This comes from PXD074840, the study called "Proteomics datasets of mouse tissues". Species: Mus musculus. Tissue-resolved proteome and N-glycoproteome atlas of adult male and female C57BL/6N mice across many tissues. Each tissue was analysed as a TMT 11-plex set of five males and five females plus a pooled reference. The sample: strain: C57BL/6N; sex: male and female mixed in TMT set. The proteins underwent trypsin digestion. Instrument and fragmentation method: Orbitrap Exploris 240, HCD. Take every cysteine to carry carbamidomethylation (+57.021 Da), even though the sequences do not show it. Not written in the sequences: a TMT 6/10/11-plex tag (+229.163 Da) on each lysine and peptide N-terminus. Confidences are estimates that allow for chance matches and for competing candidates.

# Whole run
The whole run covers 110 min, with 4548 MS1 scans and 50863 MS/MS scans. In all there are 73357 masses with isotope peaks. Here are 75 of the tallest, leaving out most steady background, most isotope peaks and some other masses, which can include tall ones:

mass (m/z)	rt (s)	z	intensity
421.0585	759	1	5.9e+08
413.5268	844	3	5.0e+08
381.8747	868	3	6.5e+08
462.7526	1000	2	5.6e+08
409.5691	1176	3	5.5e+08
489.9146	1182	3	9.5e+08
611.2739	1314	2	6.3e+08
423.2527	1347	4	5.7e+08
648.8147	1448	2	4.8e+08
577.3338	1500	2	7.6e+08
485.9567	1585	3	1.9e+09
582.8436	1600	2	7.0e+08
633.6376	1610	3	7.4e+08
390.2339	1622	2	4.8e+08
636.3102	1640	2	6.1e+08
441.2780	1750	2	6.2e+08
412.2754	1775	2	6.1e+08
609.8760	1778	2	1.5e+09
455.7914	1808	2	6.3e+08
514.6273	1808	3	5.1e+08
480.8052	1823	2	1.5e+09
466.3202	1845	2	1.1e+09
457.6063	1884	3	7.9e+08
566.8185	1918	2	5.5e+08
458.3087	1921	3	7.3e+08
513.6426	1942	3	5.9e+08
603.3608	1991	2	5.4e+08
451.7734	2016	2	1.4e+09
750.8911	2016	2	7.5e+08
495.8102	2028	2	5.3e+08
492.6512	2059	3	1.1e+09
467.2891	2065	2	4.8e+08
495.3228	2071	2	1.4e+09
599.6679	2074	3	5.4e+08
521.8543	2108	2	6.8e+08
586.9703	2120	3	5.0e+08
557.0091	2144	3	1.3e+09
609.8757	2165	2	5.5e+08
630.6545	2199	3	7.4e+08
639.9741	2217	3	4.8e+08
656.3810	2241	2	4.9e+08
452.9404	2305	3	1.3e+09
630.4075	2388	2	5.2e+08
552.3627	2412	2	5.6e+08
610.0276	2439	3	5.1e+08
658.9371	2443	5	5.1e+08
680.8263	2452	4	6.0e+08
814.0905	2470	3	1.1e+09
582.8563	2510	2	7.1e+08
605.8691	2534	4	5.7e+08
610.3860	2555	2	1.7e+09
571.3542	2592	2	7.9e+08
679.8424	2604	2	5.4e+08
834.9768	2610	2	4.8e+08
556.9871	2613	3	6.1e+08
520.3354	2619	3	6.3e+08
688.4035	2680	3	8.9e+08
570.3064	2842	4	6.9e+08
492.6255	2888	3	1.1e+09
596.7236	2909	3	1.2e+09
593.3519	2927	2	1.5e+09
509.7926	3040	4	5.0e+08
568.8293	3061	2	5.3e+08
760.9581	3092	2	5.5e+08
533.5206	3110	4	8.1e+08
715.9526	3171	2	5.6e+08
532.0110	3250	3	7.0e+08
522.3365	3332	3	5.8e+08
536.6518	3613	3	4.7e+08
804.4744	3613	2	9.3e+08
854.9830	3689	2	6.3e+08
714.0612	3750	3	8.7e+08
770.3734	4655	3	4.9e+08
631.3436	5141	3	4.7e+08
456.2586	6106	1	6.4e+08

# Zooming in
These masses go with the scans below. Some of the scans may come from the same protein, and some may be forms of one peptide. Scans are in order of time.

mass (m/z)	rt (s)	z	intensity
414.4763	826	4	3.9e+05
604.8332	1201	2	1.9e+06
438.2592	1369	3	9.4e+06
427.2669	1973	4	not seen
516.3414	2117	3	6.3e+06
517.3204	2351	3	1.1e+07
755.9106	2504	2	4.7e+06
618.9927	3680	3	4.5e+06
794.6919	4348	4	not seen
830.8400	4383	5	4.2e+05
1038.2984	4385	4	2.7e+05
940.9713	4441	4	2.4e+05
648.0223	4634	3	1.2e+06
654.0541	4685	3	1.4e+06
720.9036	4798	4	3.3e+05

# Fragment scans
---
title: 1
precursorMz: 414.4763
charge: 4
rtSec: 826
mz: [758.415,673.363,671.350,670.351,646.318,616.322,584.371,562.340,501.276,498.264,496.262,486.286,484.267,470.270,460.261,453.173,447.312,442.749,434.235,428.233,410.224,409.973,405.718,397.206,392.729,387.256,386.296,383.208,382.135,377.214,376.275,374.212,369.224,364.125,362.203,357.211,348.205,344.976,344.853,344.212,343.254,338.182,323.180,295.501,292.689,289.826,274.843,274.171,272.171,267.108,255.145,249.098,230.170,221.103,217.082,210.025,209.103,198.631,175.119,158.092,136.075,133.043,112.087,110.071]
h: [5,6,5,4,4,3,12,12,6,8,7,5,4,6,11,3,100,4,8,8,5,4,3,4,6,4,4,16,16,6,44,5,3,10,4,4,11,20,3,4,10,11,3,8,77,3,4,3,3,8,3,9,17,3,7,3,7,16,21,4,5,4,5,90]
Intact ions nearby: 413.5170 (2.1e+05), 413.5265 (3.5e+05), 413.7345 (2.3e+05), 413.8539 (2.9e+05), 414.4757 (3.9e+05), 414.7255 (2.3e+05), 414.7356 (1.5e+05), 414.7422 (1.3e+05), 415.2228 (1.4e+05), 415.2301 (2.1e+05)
Assignments:
110.07  imm(H)
112.09  imm(R-NH3)
158.09  y1-NH3
175.12  y1
230.17  tag ion
374.21  y3
409.97  prec-H2O++++
410.22  prec-H2O++++ M+1
470.27  y4-NH3
501.28  y9++
616.32  y11++
758.42  y7
Rank 1: GHTESRPSSLAQR, probability 0.90
Source protein: 182 kDa tankyrase-1-binding protein (Tnks1bp1, P58871)

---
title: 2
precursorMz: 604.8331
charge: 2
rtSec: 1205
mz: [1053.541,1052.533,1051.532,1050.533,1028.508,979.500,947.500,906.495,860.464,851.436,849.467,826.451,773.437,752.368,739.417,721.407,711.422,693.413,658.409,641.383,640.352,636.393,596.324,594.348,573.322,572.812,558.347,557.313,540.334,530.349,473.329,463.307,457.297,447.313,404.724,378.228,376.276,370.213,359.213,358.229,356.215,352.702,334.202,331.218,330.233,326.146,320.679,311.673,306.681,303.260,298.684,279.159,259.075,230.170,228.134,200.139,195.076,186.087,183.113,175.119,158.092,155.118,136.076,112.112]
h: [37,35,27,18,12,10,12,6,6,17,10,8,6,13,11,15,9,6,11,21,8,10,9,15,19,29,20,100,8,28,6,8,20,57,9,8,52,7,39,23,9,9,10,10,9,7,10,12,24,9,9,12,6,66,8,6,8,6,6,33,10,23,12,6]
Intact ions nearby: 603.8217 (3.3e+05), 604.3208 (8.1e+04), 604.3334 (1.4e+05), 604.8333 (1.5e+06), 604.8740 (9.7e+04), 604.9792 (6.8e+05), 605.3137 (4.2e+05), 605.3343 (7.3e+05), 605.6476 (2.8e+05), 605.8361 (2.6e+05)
Assignments:
136.08  imm(Y)
158.09  y1-NH3
175.12  y1
230.17  tag ion
330.23  a1
358.23  b1
457.30  b2
530.35  a3
540.33  b3-H2O
558.35  b3
596.32  prec-NH3++
693.41  a4
721.41  b4
752.37  y6
849.47  b5
851.44  y7
906.50  b6
Rank 1: QVTYQGQR, probability 0.99
Source protein: Calpain-1 catalytic subunit (Capn1, O35350)

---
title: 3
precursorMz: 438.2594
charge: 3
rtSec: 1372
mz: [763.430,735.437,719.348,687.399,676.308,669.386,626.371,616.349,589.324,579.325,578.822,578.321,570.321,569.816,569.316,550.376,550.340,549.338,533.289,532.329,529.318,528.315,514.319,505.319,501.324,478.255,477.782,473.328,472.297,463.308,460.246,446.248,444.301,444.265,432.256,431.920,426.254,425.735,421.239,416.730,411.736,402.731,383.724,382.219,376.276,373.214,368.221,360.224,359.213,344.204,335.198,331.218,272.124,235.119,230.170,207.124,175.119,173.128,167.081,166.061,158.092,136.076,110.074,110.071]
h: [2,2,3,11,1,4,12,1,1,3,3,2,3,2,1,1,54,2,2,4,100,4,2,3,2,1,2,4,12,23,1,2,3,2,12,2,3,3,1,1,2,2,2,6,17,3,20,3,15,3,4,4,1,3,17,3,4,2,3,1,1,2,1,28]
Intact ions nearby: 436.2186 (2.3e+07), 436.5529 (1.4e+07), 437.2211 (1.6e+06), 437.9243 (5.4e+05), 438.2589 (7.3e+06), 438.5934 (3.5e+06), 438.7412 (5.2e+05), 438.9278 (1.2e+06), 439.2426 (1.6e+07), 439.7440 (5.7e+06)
Assignments:
110.07  imm(H)
207.12  internal PH-CO
230.17  tag ion
235.12  internal PH
331.22  a1
335.20  y4-H2O++
344.20  y4++
359.21  b1
373.21  b5-H2O++
376.28  y1
382.22  b5++
383.72  y5-H2O++
416.73  b6-H2O++
421.24  y6++
425.74  b6++
432.26  prec-H2O+++
444.30  a2
460.25  b7-H2O++
463.31  y2
472.30  b2
477.78  y7++
501.32  a3
529.32  b3
532.33  y3-H2O
550.34  y3
626.37  b4
669.39  y4-H2O
687.40  y4
735.44  a5
763.43  b5
Rank 1: ELGPHSSK, probability 0.99
Source protein: Calpain-1 catalytic subunit (Capn1, O35350)

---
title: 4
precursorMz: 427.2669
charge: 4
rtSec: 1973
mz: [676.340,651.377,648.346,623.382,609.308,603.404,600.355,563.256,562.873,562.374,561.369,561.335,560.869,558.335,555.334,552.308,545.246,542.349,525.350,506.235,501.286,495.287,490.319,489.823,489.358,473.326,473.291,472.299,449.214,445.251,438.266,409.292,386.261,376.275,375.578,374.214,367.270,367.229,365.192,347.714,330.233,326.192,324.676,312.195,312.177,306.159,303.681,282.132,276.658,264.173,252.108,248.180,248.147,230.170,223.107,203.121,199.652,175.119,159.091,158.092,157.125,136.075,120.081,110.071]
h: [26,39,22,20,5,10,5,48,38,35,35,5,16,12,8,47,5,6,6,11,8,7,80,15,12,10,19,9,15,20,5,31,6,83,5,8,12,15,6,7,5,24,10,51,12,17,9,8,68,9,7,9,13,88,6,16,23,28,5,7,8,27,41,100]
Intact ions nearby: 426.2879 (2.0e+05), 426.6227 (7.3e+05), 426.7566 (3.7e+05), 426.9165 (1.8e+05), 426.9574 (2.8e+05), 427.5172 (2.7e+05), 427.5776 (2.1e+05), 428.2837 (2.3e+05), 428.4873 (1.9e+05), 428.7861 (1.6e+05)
Assignments:
110.07  imm(H)
158.09  y1-NH3
175.12  y1
230.17  tag ion
472.30  b2
489.82  y6++
600.36  b4
Rank 1: ELAGQPVHLKR, probability 0.90
Source protein: Calpain-1 catalytic subunit (Capn1, O35350)

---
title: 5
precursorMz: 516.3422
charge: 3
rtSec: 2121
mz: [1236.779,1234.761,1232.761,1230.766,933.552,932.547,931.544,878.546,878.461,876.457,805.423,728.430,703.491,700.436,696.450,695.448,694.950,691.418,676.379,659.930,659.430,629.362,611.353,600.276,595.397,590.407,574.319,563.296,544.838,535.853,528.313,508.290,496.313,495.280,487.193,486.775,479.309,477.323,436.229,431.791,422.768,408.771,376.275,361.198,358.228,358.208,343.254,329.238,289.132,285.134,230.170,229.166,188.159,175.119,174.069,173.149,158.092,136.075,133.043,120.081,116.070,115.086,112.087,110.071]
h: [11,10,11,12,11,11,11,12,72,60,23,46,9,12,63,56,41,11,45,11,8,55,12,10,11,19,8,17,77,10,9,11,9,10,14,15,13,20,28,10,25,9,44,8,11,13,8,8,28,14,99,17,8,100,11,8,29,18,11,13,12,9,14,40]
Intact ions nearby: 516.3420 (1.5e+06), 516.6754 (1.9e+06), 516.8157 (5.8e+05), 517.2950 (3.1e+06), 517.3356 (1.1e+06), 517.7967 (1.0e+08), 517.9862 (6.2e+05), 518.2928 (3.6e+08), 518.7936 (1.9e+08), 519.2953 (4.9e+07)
Assignments:
230.17  tag ion
358.23  b1
376.28  y1
422.77  b3++
477.32  y2
479.31  b4++
535.85  b5++
590.41  y3
595.40  y6++
703.49  y4
Rank 1: QKEILTK, probability 0.90
Source protein: Apolipoprotein C-I (Apoc1, P34928)

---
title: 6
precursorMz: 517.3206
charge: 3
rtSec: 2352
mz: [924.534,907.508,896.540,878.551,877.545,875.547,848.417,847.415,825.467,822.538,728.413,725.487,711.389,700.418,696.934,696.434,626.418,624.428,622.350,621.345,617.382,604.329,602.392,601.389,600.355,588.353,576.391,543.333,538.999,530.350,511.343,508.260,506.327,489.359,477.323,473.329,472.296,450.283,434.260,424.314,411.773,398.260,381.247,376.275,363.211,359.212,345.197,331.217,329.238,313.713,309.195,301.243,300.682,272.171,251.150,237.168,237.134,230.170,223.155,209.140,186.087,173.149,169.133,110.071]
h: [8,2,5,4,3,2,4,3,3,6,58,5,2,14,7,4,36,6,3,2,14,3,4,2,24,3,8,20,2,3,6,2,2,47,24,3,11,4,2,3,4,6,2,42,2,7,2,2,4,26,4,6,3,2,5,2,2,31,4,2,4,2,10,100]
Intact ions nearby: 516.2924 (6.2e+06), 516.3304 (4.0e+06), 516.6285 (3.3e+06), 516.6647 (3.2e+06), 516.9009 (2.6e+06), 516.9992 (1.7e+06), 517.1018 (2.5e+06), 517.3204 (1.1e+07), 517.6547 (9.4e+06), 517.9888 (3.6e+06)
Against scan 4, this peptide measures about 156.10 Da lighter. Shared peaks include that scan's b2 and b4. Shifted by that mass, divided by the ion's charge: scan 4's y6++ to 411.77 (y5++ here).
Assignments:
110.07  imm(H)
186.09  internal GQ
209.14  internal VH-CO
223.16  internal HL-CO
230.17  tag ion
237.13  internal VH
251.15  internal HL
313.71  y3++
331.22  a1
359.21  b1
376.28  y1
411.77  y5++
472.30  b2
489.36  y2
543.33  b3
600.36  b4
626.42  y3
700.42  a5
711.39  b5-NH3
725.49  y4
728.41  b5
822.54  y5
825.47  b6
896.54  a7
907.51  b7-NH3
924.53  b7
Rank 1: ELAGQPVHLK, probability 0.99
Source protein: Calpain-1 catalytic subunit (Capn1, O35350)

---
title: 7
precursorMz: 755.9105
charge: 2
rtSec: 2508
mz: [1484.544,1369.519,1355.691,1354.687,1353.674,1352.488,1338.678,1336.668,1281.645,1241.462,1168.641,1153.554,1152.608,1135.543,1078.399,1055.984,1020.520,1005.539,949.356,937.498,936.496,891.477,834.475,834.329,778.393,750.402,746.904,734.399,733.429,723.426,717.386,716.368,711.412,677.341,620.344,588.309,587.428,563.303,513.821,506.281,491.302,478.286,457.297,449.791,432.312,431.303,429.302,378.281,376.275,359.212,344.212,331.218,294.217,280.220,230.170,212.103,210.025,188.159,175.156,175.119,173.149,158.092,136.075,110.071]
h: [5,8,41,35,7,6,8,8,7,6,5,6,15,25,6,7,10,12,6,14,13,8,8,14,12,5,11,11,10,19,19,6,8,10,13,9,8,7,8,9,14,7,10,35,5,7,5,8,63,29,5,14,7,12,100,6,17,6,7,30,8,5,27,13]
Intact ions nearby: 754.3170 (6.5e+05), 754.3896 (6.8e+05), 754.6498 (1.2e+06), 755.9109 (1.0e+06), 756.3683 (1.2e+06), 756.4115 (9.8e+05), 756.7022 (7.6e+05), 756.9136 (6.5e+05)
Assignments:
230.17  tag ion
331.22  a1
359.21  b1
376.28  y1
478.29  a2
491.30  y2
506.28  b2
563.30  b3
620.34  y3
677.34  b4
733.43  y4
746.90  prec-H2O++
750.40  a5
778.39  b5
834.48  y5
891.48  b6
1005.54  y7
1020.52  b7
1135.54  b8
1152.61  y8
Rank 1: EFGNTLEDK, probability 0.99
Source protein: Apolipoprotein C-I (Apoc1, P34928)

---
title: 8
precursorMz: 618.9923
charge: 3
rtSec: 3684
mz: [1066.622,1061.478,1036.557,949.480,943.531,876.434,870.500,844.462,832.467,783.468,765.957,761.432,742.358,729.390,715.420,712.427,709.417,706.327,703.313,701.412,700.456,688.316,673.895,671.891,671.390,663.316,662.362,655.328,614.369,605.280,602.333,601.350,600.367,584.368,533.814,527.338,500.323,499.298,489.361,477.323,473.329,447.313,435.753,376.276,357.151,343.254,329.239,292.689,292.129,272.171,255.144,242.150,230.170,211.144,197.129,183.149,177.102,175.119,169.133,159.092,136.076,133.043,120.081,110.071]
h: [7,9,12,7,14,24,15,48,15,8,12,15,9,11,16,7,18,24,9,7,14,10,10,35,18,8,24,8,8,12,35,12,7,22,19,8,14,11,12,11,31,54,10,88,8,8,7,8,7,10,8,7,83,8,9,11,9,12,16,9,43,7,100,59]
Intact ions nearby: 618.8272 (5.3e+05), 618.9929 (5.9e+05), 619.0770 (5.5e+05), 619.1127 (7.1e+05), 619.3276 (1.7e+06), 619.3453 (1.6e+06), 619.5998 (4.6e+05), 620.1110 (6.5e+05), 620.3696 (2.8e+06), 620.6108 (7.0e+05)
Assignments:
120.08  imm(F)
136.08  imm(Y)
175.12  y1
230.17  tag ion
255.14  y2-NH3
272.17  y2
499.30  y4
605.28  b3
662.36  y5
688.32  b4-H2O
706.33  b4
761.43  y6
832.47  y7
876.43  b6
1036.56  y9
Rank 1: DMETIGFAVYQVPR, probability 0.99
Source protein: Calpain-1 catalytic subunit (Capn1, O35350)

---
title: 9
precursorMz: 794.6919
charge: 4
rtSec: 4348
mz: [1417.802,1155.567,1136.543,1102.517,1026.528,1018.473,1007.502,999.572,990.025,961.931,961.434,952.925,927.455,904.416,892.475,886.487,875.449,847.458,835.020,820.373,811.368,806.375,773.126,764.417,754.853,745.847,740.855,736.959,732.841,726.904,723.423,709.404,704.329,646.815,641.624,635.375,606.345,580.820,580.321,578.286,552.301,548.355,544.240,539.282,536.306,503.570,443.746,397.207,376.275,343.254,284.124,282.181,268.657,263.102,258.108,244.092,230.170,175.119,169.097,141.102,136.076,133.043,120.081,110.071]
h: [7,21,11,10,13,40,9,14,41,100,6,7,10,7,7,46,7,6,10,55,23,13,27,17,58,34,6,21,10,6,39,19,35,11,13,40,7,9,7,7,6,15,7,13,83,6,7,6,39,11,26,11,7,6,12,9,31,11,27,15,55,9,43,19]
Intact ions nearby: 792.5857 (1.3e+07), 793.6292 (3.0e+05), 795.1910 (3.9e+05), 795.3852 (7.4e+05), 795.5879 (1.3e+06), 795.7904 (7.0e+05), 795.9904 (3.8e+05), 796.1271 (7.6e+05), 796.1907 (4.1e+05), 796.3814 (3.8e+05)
Assignments:
120.08  imm(F)
136.08  imm(Y)
175.12  y1
230.17  tag ion
284.12  internal PGE
343.25  b1
544.24  internal PPGEY
548.36  y4
709.40  y10++
723.42  b5
847.46  y12++
886.49  b6
990.03  y15++
999.57  b7
1417.80  y10
Rank 1: LPPGEYIVVPSTFEPNKEGDFLLR, probability 0.90
Source protein: Calpain-1 catalytic subunit (Capn1, O35350)
Probably co-isolated: AHCLSEVEHDTM(ox)PADLPAIAADFVEDQEVCK (5+, m/z 795.18): y1 376.28, y2 536.31, y3 635.38, y4 764.42, y5 892.48, b6 927.46, y6 1007.50, b7 1026.53, y7 1136.54, b8 1155.57

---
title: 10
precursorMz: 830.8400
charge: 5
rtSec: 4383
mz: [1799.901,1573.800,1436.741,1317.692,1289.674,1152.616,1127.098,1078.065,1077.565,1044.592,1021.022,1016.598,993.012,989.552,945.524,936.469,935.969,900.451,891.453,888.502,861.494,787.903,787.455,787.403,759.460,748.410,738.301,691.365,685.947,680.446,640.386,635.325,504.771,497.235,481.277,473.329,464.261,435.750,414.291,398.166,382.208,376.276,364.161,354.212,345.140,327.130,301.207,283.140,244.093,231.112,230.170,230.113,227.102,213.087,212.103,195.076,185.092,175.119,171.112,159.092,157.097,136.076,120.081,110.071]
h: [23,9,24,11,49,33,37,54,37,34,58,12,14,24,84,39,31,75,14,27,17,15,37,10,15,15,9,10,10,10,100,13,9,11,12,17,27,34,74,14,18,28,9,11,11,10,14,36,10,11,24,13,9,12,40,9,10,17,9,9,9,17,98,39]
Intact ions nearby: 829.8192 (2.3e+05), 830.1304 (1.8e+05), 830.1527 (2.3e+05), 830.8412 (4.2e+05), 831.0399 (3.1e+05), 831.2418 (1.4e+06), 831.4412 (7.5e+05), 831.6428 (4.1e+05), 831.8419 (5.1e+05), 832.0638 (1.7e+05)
Assignments:
110.07  imm(H)
120.08  imm(F)
136.08  imm(Y)
157.10  internal GV
171.11  internal AV
175.12  y1
185.09  internal DP-CO
212.10  internal PN
213.09  internal DP
227.10  internal PE
230.11  internal QT
230.17  tag ion
244.09  internal QD
283.14  internal PNA
301.21  b1
327.13  internal DPN
345.14  internal TQD
364.16  internal PEH
382.21  internal PNAV
398.17  internal DPNA
414.29  b2
481.28  internal PNAVV
635.33  y5
640.39  b4
748.41  y6
759.46  a5
787.40  y12++
787.46  b5
787.90  y12++ M+1
861.49  y7
888.50  b6
891.45  y14-H2O++
900.45  y14++
935.97  y15++
936.47  y15++ M+1
945.52  b7
989.55  y8
1016.60  a8
1021.02  y17++
1044.59  b8
1077.57  y18++
1078.07  y18++ M+1
1127.10  y19++
1152.62  y9
1289.67  y10
1317.69  y23++
1436.74  y11
1573.80  y12
1799.90  y14
Rank 1: ALPEFTGVQTQDPNAVVIGLAPEHFHYQLLNQAFR, probability 0.99
Source protein: Haloacid dehalogenase-like hydrolase domain-containing protein 2 (Hdhd2, Q3UGR5)

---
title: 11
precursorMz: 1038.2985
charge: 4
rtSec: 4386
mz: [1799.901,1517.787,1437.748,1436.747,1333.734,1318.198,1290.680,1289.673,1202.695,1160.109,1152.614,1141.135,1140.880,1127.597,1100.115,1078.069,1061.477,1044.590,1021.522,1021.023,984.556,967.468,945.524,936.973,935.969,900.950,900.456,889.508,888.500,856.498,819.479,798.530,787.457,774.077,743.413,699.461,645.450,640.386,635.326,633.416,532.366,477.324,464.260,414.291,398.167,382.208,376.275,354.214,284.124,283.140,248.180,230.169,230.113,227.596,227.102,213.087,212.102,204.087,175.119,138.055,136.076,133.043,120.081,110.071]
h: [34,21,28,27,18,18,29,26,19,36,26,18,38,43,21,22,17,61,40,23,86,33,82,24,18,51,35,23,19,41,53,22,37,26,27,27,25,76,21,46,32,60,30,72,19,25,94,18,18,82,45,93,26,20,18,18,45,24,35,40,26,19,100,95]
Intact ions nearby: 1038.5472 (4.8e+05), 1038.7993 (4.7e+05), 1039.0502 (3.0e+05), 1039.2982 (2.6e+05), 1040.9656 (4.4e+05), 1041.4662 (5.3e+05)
Same neutral mass as scan 10, at another charge and at about the same time. Recurring here: scan 10's y5, y9, y10, y11, y14, y14++, y15++ and y17++.
Assignments:
110.07  imm(H)
120.08  imm(F)
136.08  imm(Y)
175.12  y1
230.17  tag ion
283.14  internal PNA
382.21  internal PNAV
398.17  internal DPNA
414.29  b2
635.33  y5
640.39  b4
787.46  b5
888.50  b6
900.46  y14++
900.95  y14++ M+1
935.97  y15++
945.52  b7
1021.02  y17++
1021.52  y17++ M+1
1044.59  b8
1152.61  y9
1289.67  y10
1290.68  y10 M+1
1436.75  y11
1437.75  y11 M+1
1799.90  y14
Rank 1: ALPEFTGVQTQDPNAVVIGLAPEHFHYQLLNQAFR, probability 0.90
Source protein: Haloacid dehalogenase-like hydrolase domain-containing protein 2 (Hdhd2, Q3UGR5)

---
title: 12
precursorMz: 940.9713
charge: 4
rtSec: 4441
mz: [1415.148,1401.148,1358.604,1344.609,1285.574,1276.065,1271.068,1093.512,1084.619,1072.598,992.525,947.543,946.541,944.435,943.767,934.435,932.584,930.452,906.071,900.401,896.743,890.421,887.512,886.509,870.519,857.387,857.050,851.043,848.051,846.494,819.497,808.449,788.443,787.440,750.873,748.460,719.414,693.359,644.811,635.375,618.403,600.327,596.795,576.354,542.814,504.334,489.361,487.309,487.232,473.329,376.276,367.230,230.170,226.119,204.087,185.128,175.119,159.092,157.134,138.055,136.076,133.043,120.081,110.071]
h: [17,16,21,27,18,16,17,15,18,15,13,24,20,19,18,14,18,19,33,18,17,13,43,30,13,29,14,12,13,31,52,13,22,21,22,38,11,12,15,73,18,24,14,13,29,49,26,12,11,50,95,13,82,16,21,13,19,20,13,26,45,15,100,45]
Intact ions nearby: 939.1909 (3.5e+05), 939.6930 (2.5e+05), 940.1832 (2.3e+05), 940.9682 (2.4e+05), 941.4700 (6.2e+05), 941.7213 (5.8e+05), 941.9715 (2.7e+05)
Assignments:
120.08  imm(F)
133.04  imm(C(cam))
136.08  imm(Y)
157.13  internal LA-CO
185.13  internal LA
230.17  tag ion
376.28  y1
487.31  y2-NH3
504.33  y2
542.81  b7++
600.33  b8++
635.38  y3
693.36  b10++
748.46  y4
750.87  b11++
819.50  y5
857.05  b20+++
857.39  b20+++ M+1
870.52  b5
906.07  b21+++
932.58  y6
943.77  b22+++
1084.62  b7
1276.07  b20-H2O++
1358.60  b21++
1415.15  b22++
Rank 1: IRLEEVDDADDYDNRESGCSFLLALMQK, probability 0.90
Source protein: Calpain-1 catalytic subunit (Capn1, O35350)

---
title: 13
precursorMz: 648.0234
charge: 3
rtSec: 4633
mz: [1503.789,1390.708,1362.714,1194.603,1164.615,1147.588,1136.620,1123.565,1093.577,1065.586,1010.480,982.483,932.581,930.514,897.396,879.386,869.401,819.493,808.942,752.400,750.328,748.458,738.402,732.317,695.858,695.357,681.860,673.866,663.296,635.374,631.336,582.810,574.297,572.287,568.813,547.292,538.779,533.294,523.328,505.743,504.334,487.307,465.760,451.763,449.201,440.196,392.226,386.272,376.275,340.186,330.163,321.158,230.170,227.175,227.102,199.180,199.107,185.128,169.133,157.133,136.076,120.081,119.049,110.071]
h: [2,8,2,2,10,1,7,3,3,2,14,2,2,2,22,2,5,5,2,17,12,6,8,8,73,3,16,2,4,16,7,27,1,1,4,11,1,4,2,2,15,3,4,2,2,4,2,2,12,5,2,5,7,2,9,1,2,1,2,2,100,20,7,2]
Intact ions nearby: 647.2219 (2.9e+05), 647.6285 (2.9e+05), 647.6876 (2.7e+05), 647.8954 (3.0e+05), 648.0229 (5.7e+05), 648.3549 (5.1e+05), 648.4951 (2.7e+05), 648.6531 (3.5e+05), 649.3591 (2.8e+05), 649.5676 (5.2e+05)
Against scan 12, the neutral mass is about 1818.81 Da lighter. Recurring here: scan 12's y1, y2, y3, y4, y5 and y6.
Assignments:
120.08  imm(F)
230.17  tag ion
376.28  y1
487.31  y2-NH3
504.33  y2
635.37  y3
663.30  b4
732.32  b5-H2O
748.46  y4
750.33  b5
819.49  y5
869.40  a6
879.39  b6-H2O
897.40  b6
932.58  y6
982.48  a7
1010.48  b7
1123.57  b8
1194.60  b9
Rank 1: ESGCSFLLALMQK, probability 0.99
Source protein: Calpain-1 catalytic subunit (Capn1, O35350)

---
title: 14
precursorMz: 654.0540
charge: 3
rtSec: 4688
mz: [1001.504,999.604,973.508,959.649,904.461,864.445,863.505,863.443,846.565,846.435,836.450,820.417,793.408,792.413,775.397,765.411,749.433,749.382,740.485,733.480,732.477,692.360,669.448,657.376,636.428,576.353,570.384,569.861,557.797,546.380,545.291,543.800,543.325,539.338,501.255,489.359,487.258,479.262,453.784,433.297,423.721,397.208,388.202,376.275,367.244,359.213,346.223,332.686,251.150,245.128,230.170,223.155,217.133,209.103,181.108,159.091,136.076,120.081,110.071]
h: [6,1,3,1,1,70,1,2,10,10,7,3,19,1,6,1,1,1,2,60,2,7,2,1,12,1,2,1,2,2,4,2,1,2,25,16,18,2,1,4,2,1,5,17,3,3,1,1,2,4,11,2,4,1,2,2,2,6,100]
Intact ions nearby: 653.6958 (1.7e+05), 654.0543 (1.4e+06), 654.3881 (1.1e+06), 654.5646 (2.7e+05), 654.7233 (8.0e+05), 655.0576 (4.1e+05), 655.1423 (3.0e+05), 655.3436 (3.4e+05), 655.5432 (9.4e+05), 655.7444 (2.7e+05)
Assignments:
110.07  imm(H)
120.08  imm(F)
159.09  imm(W)
181.11  internal AH-CO
209.10  internal AH
217.13  internal PF-CO
223.16  internal HI-CO
230.17  tag ion
245.13  internal PF
251.15  internal HI
359.21  b1
367.24  y4++
376.28  y1
489.36  y2
501.26  b6++
545.29  b2
557.80  b7++
636.43  y3
692.36  b3
733.48  y4
765.41  a4
775.40  b4-H2O
793.41  b4
836.45  a5
846.44  b5-H2O
846.57  y5
864.45  b5
959.65  y6
973.51  a6
1001.50  b6
Rank 1: EWFTAHIIPFLK, probability 0.99
Source protein: Palmitoyl-protein thioesterase 1 (Ppt1, O88531)

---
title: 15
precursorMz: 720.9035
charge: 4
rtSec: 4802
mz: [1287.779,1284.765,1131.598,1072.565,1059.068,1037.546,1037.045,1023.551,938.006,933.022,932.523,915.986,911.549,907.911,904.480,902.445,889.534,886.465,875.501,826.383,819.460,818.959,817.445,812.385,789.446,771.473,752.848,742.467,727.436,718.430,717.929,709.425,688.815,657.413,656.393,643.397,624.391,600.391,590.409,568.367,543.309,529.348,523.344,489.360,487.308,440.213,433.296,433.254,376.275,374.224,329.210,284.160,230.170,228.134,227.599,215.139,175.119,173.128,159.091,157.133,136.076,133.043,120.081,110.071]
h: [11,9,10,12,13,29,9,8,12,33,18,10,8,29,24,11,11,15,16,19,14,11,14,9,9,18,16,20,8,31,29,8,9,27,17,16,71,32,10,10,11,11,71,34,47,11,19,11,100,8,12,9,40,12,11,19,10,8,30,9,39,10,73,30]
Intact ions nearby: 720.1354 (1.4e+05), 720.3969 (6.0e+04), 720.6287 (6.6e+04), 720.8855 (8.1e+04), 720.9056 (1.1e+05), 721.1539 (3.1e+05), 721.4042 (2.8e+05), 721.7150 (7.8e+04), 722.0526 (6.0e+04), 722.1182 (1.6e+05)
Assignments:
120.08  imm(F)
133.04  imm(C(cam))
215.14  internal IT
228.13  internal IN
230.17  tag ion
374.22  b2
376.28  y1
487.31  b3
523.34  y2
600.39  b4
624.39  y3
657.41  b5
717.93  y10++
718.43  y10++ M+1
789.45  a6
817.45  b6
818.96  y12++
819.46  y12++ M+1
875.50  y13++
886.47  b7-H2O
904.48  b7
915.99  b15++
932.52  y14++
933.02  y14++ M+1
1037.05  b17++
1072.57  b18++
1131.60  b9
Rank 1: GSLLGCSINISDIRDLEAITFK, probability 0.99
Source protein: Calpain-1 catalytic subunit (Capn1, O35350)

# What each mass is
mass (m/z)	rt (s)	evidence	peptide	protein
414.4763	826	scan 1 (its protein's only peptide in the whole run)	GHTESRPSSLAQR	Tnks1bp1 (rests on one peptide)
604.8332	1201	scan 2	QVTYQGQR	Capn1
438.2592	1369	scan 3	ELGPHSSK	Capn1
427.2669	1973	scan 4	ELAGQPVHLKR	Capn1
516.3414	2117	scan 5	QKEILTK	Apoc1
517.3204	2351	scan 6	ELAGQPVHLK	Capn1
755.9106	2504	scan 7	EFGNTLEDK	Apoc1
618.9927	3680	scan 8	DMETIGFAVYQVPR	Capn1
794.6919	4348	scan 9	LPPGEYIVVPSTFEPNKEGDFLLR	Capn1
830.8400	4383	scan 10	ALPEFTGVQTQDPNAVVIGLAPEHFHYQLLNQAFR	Hdhd2
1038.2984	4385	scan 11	ALPEFTGVQTQDPNAVVIGLAPEHFHYQLLNQAFR	Hdhd2
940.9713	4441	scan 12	IRLEEVDDADDYDNRESGCSFLLALMQK	Capn1
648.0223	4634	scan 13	ESGCSFLLALMQK	Capn1
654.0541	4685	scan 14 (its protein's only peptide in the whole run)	EWFTAHIIPFLK	Ppt1 (rests on one peptide)
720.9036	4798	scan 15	GSLLGCSINISDIRDLEAITFK	Capn1

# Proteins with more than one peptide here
- Scans 2, 3, 4, 6, 8, 9, 12, 13 and 15: 9 peptides of Calpain-1 catalytic subunit (Capn1, O35350). These scans cover residues 72-79, 245-266, 281-288, 399-426, 437-461 and 488-511 of its 713 residues.
- Scans 5 and 7: 2 peptides of Apolipoprotein C-I (Apoc1, P34928). These scans cover residues 43-51 and 61-67 of its 88 residues.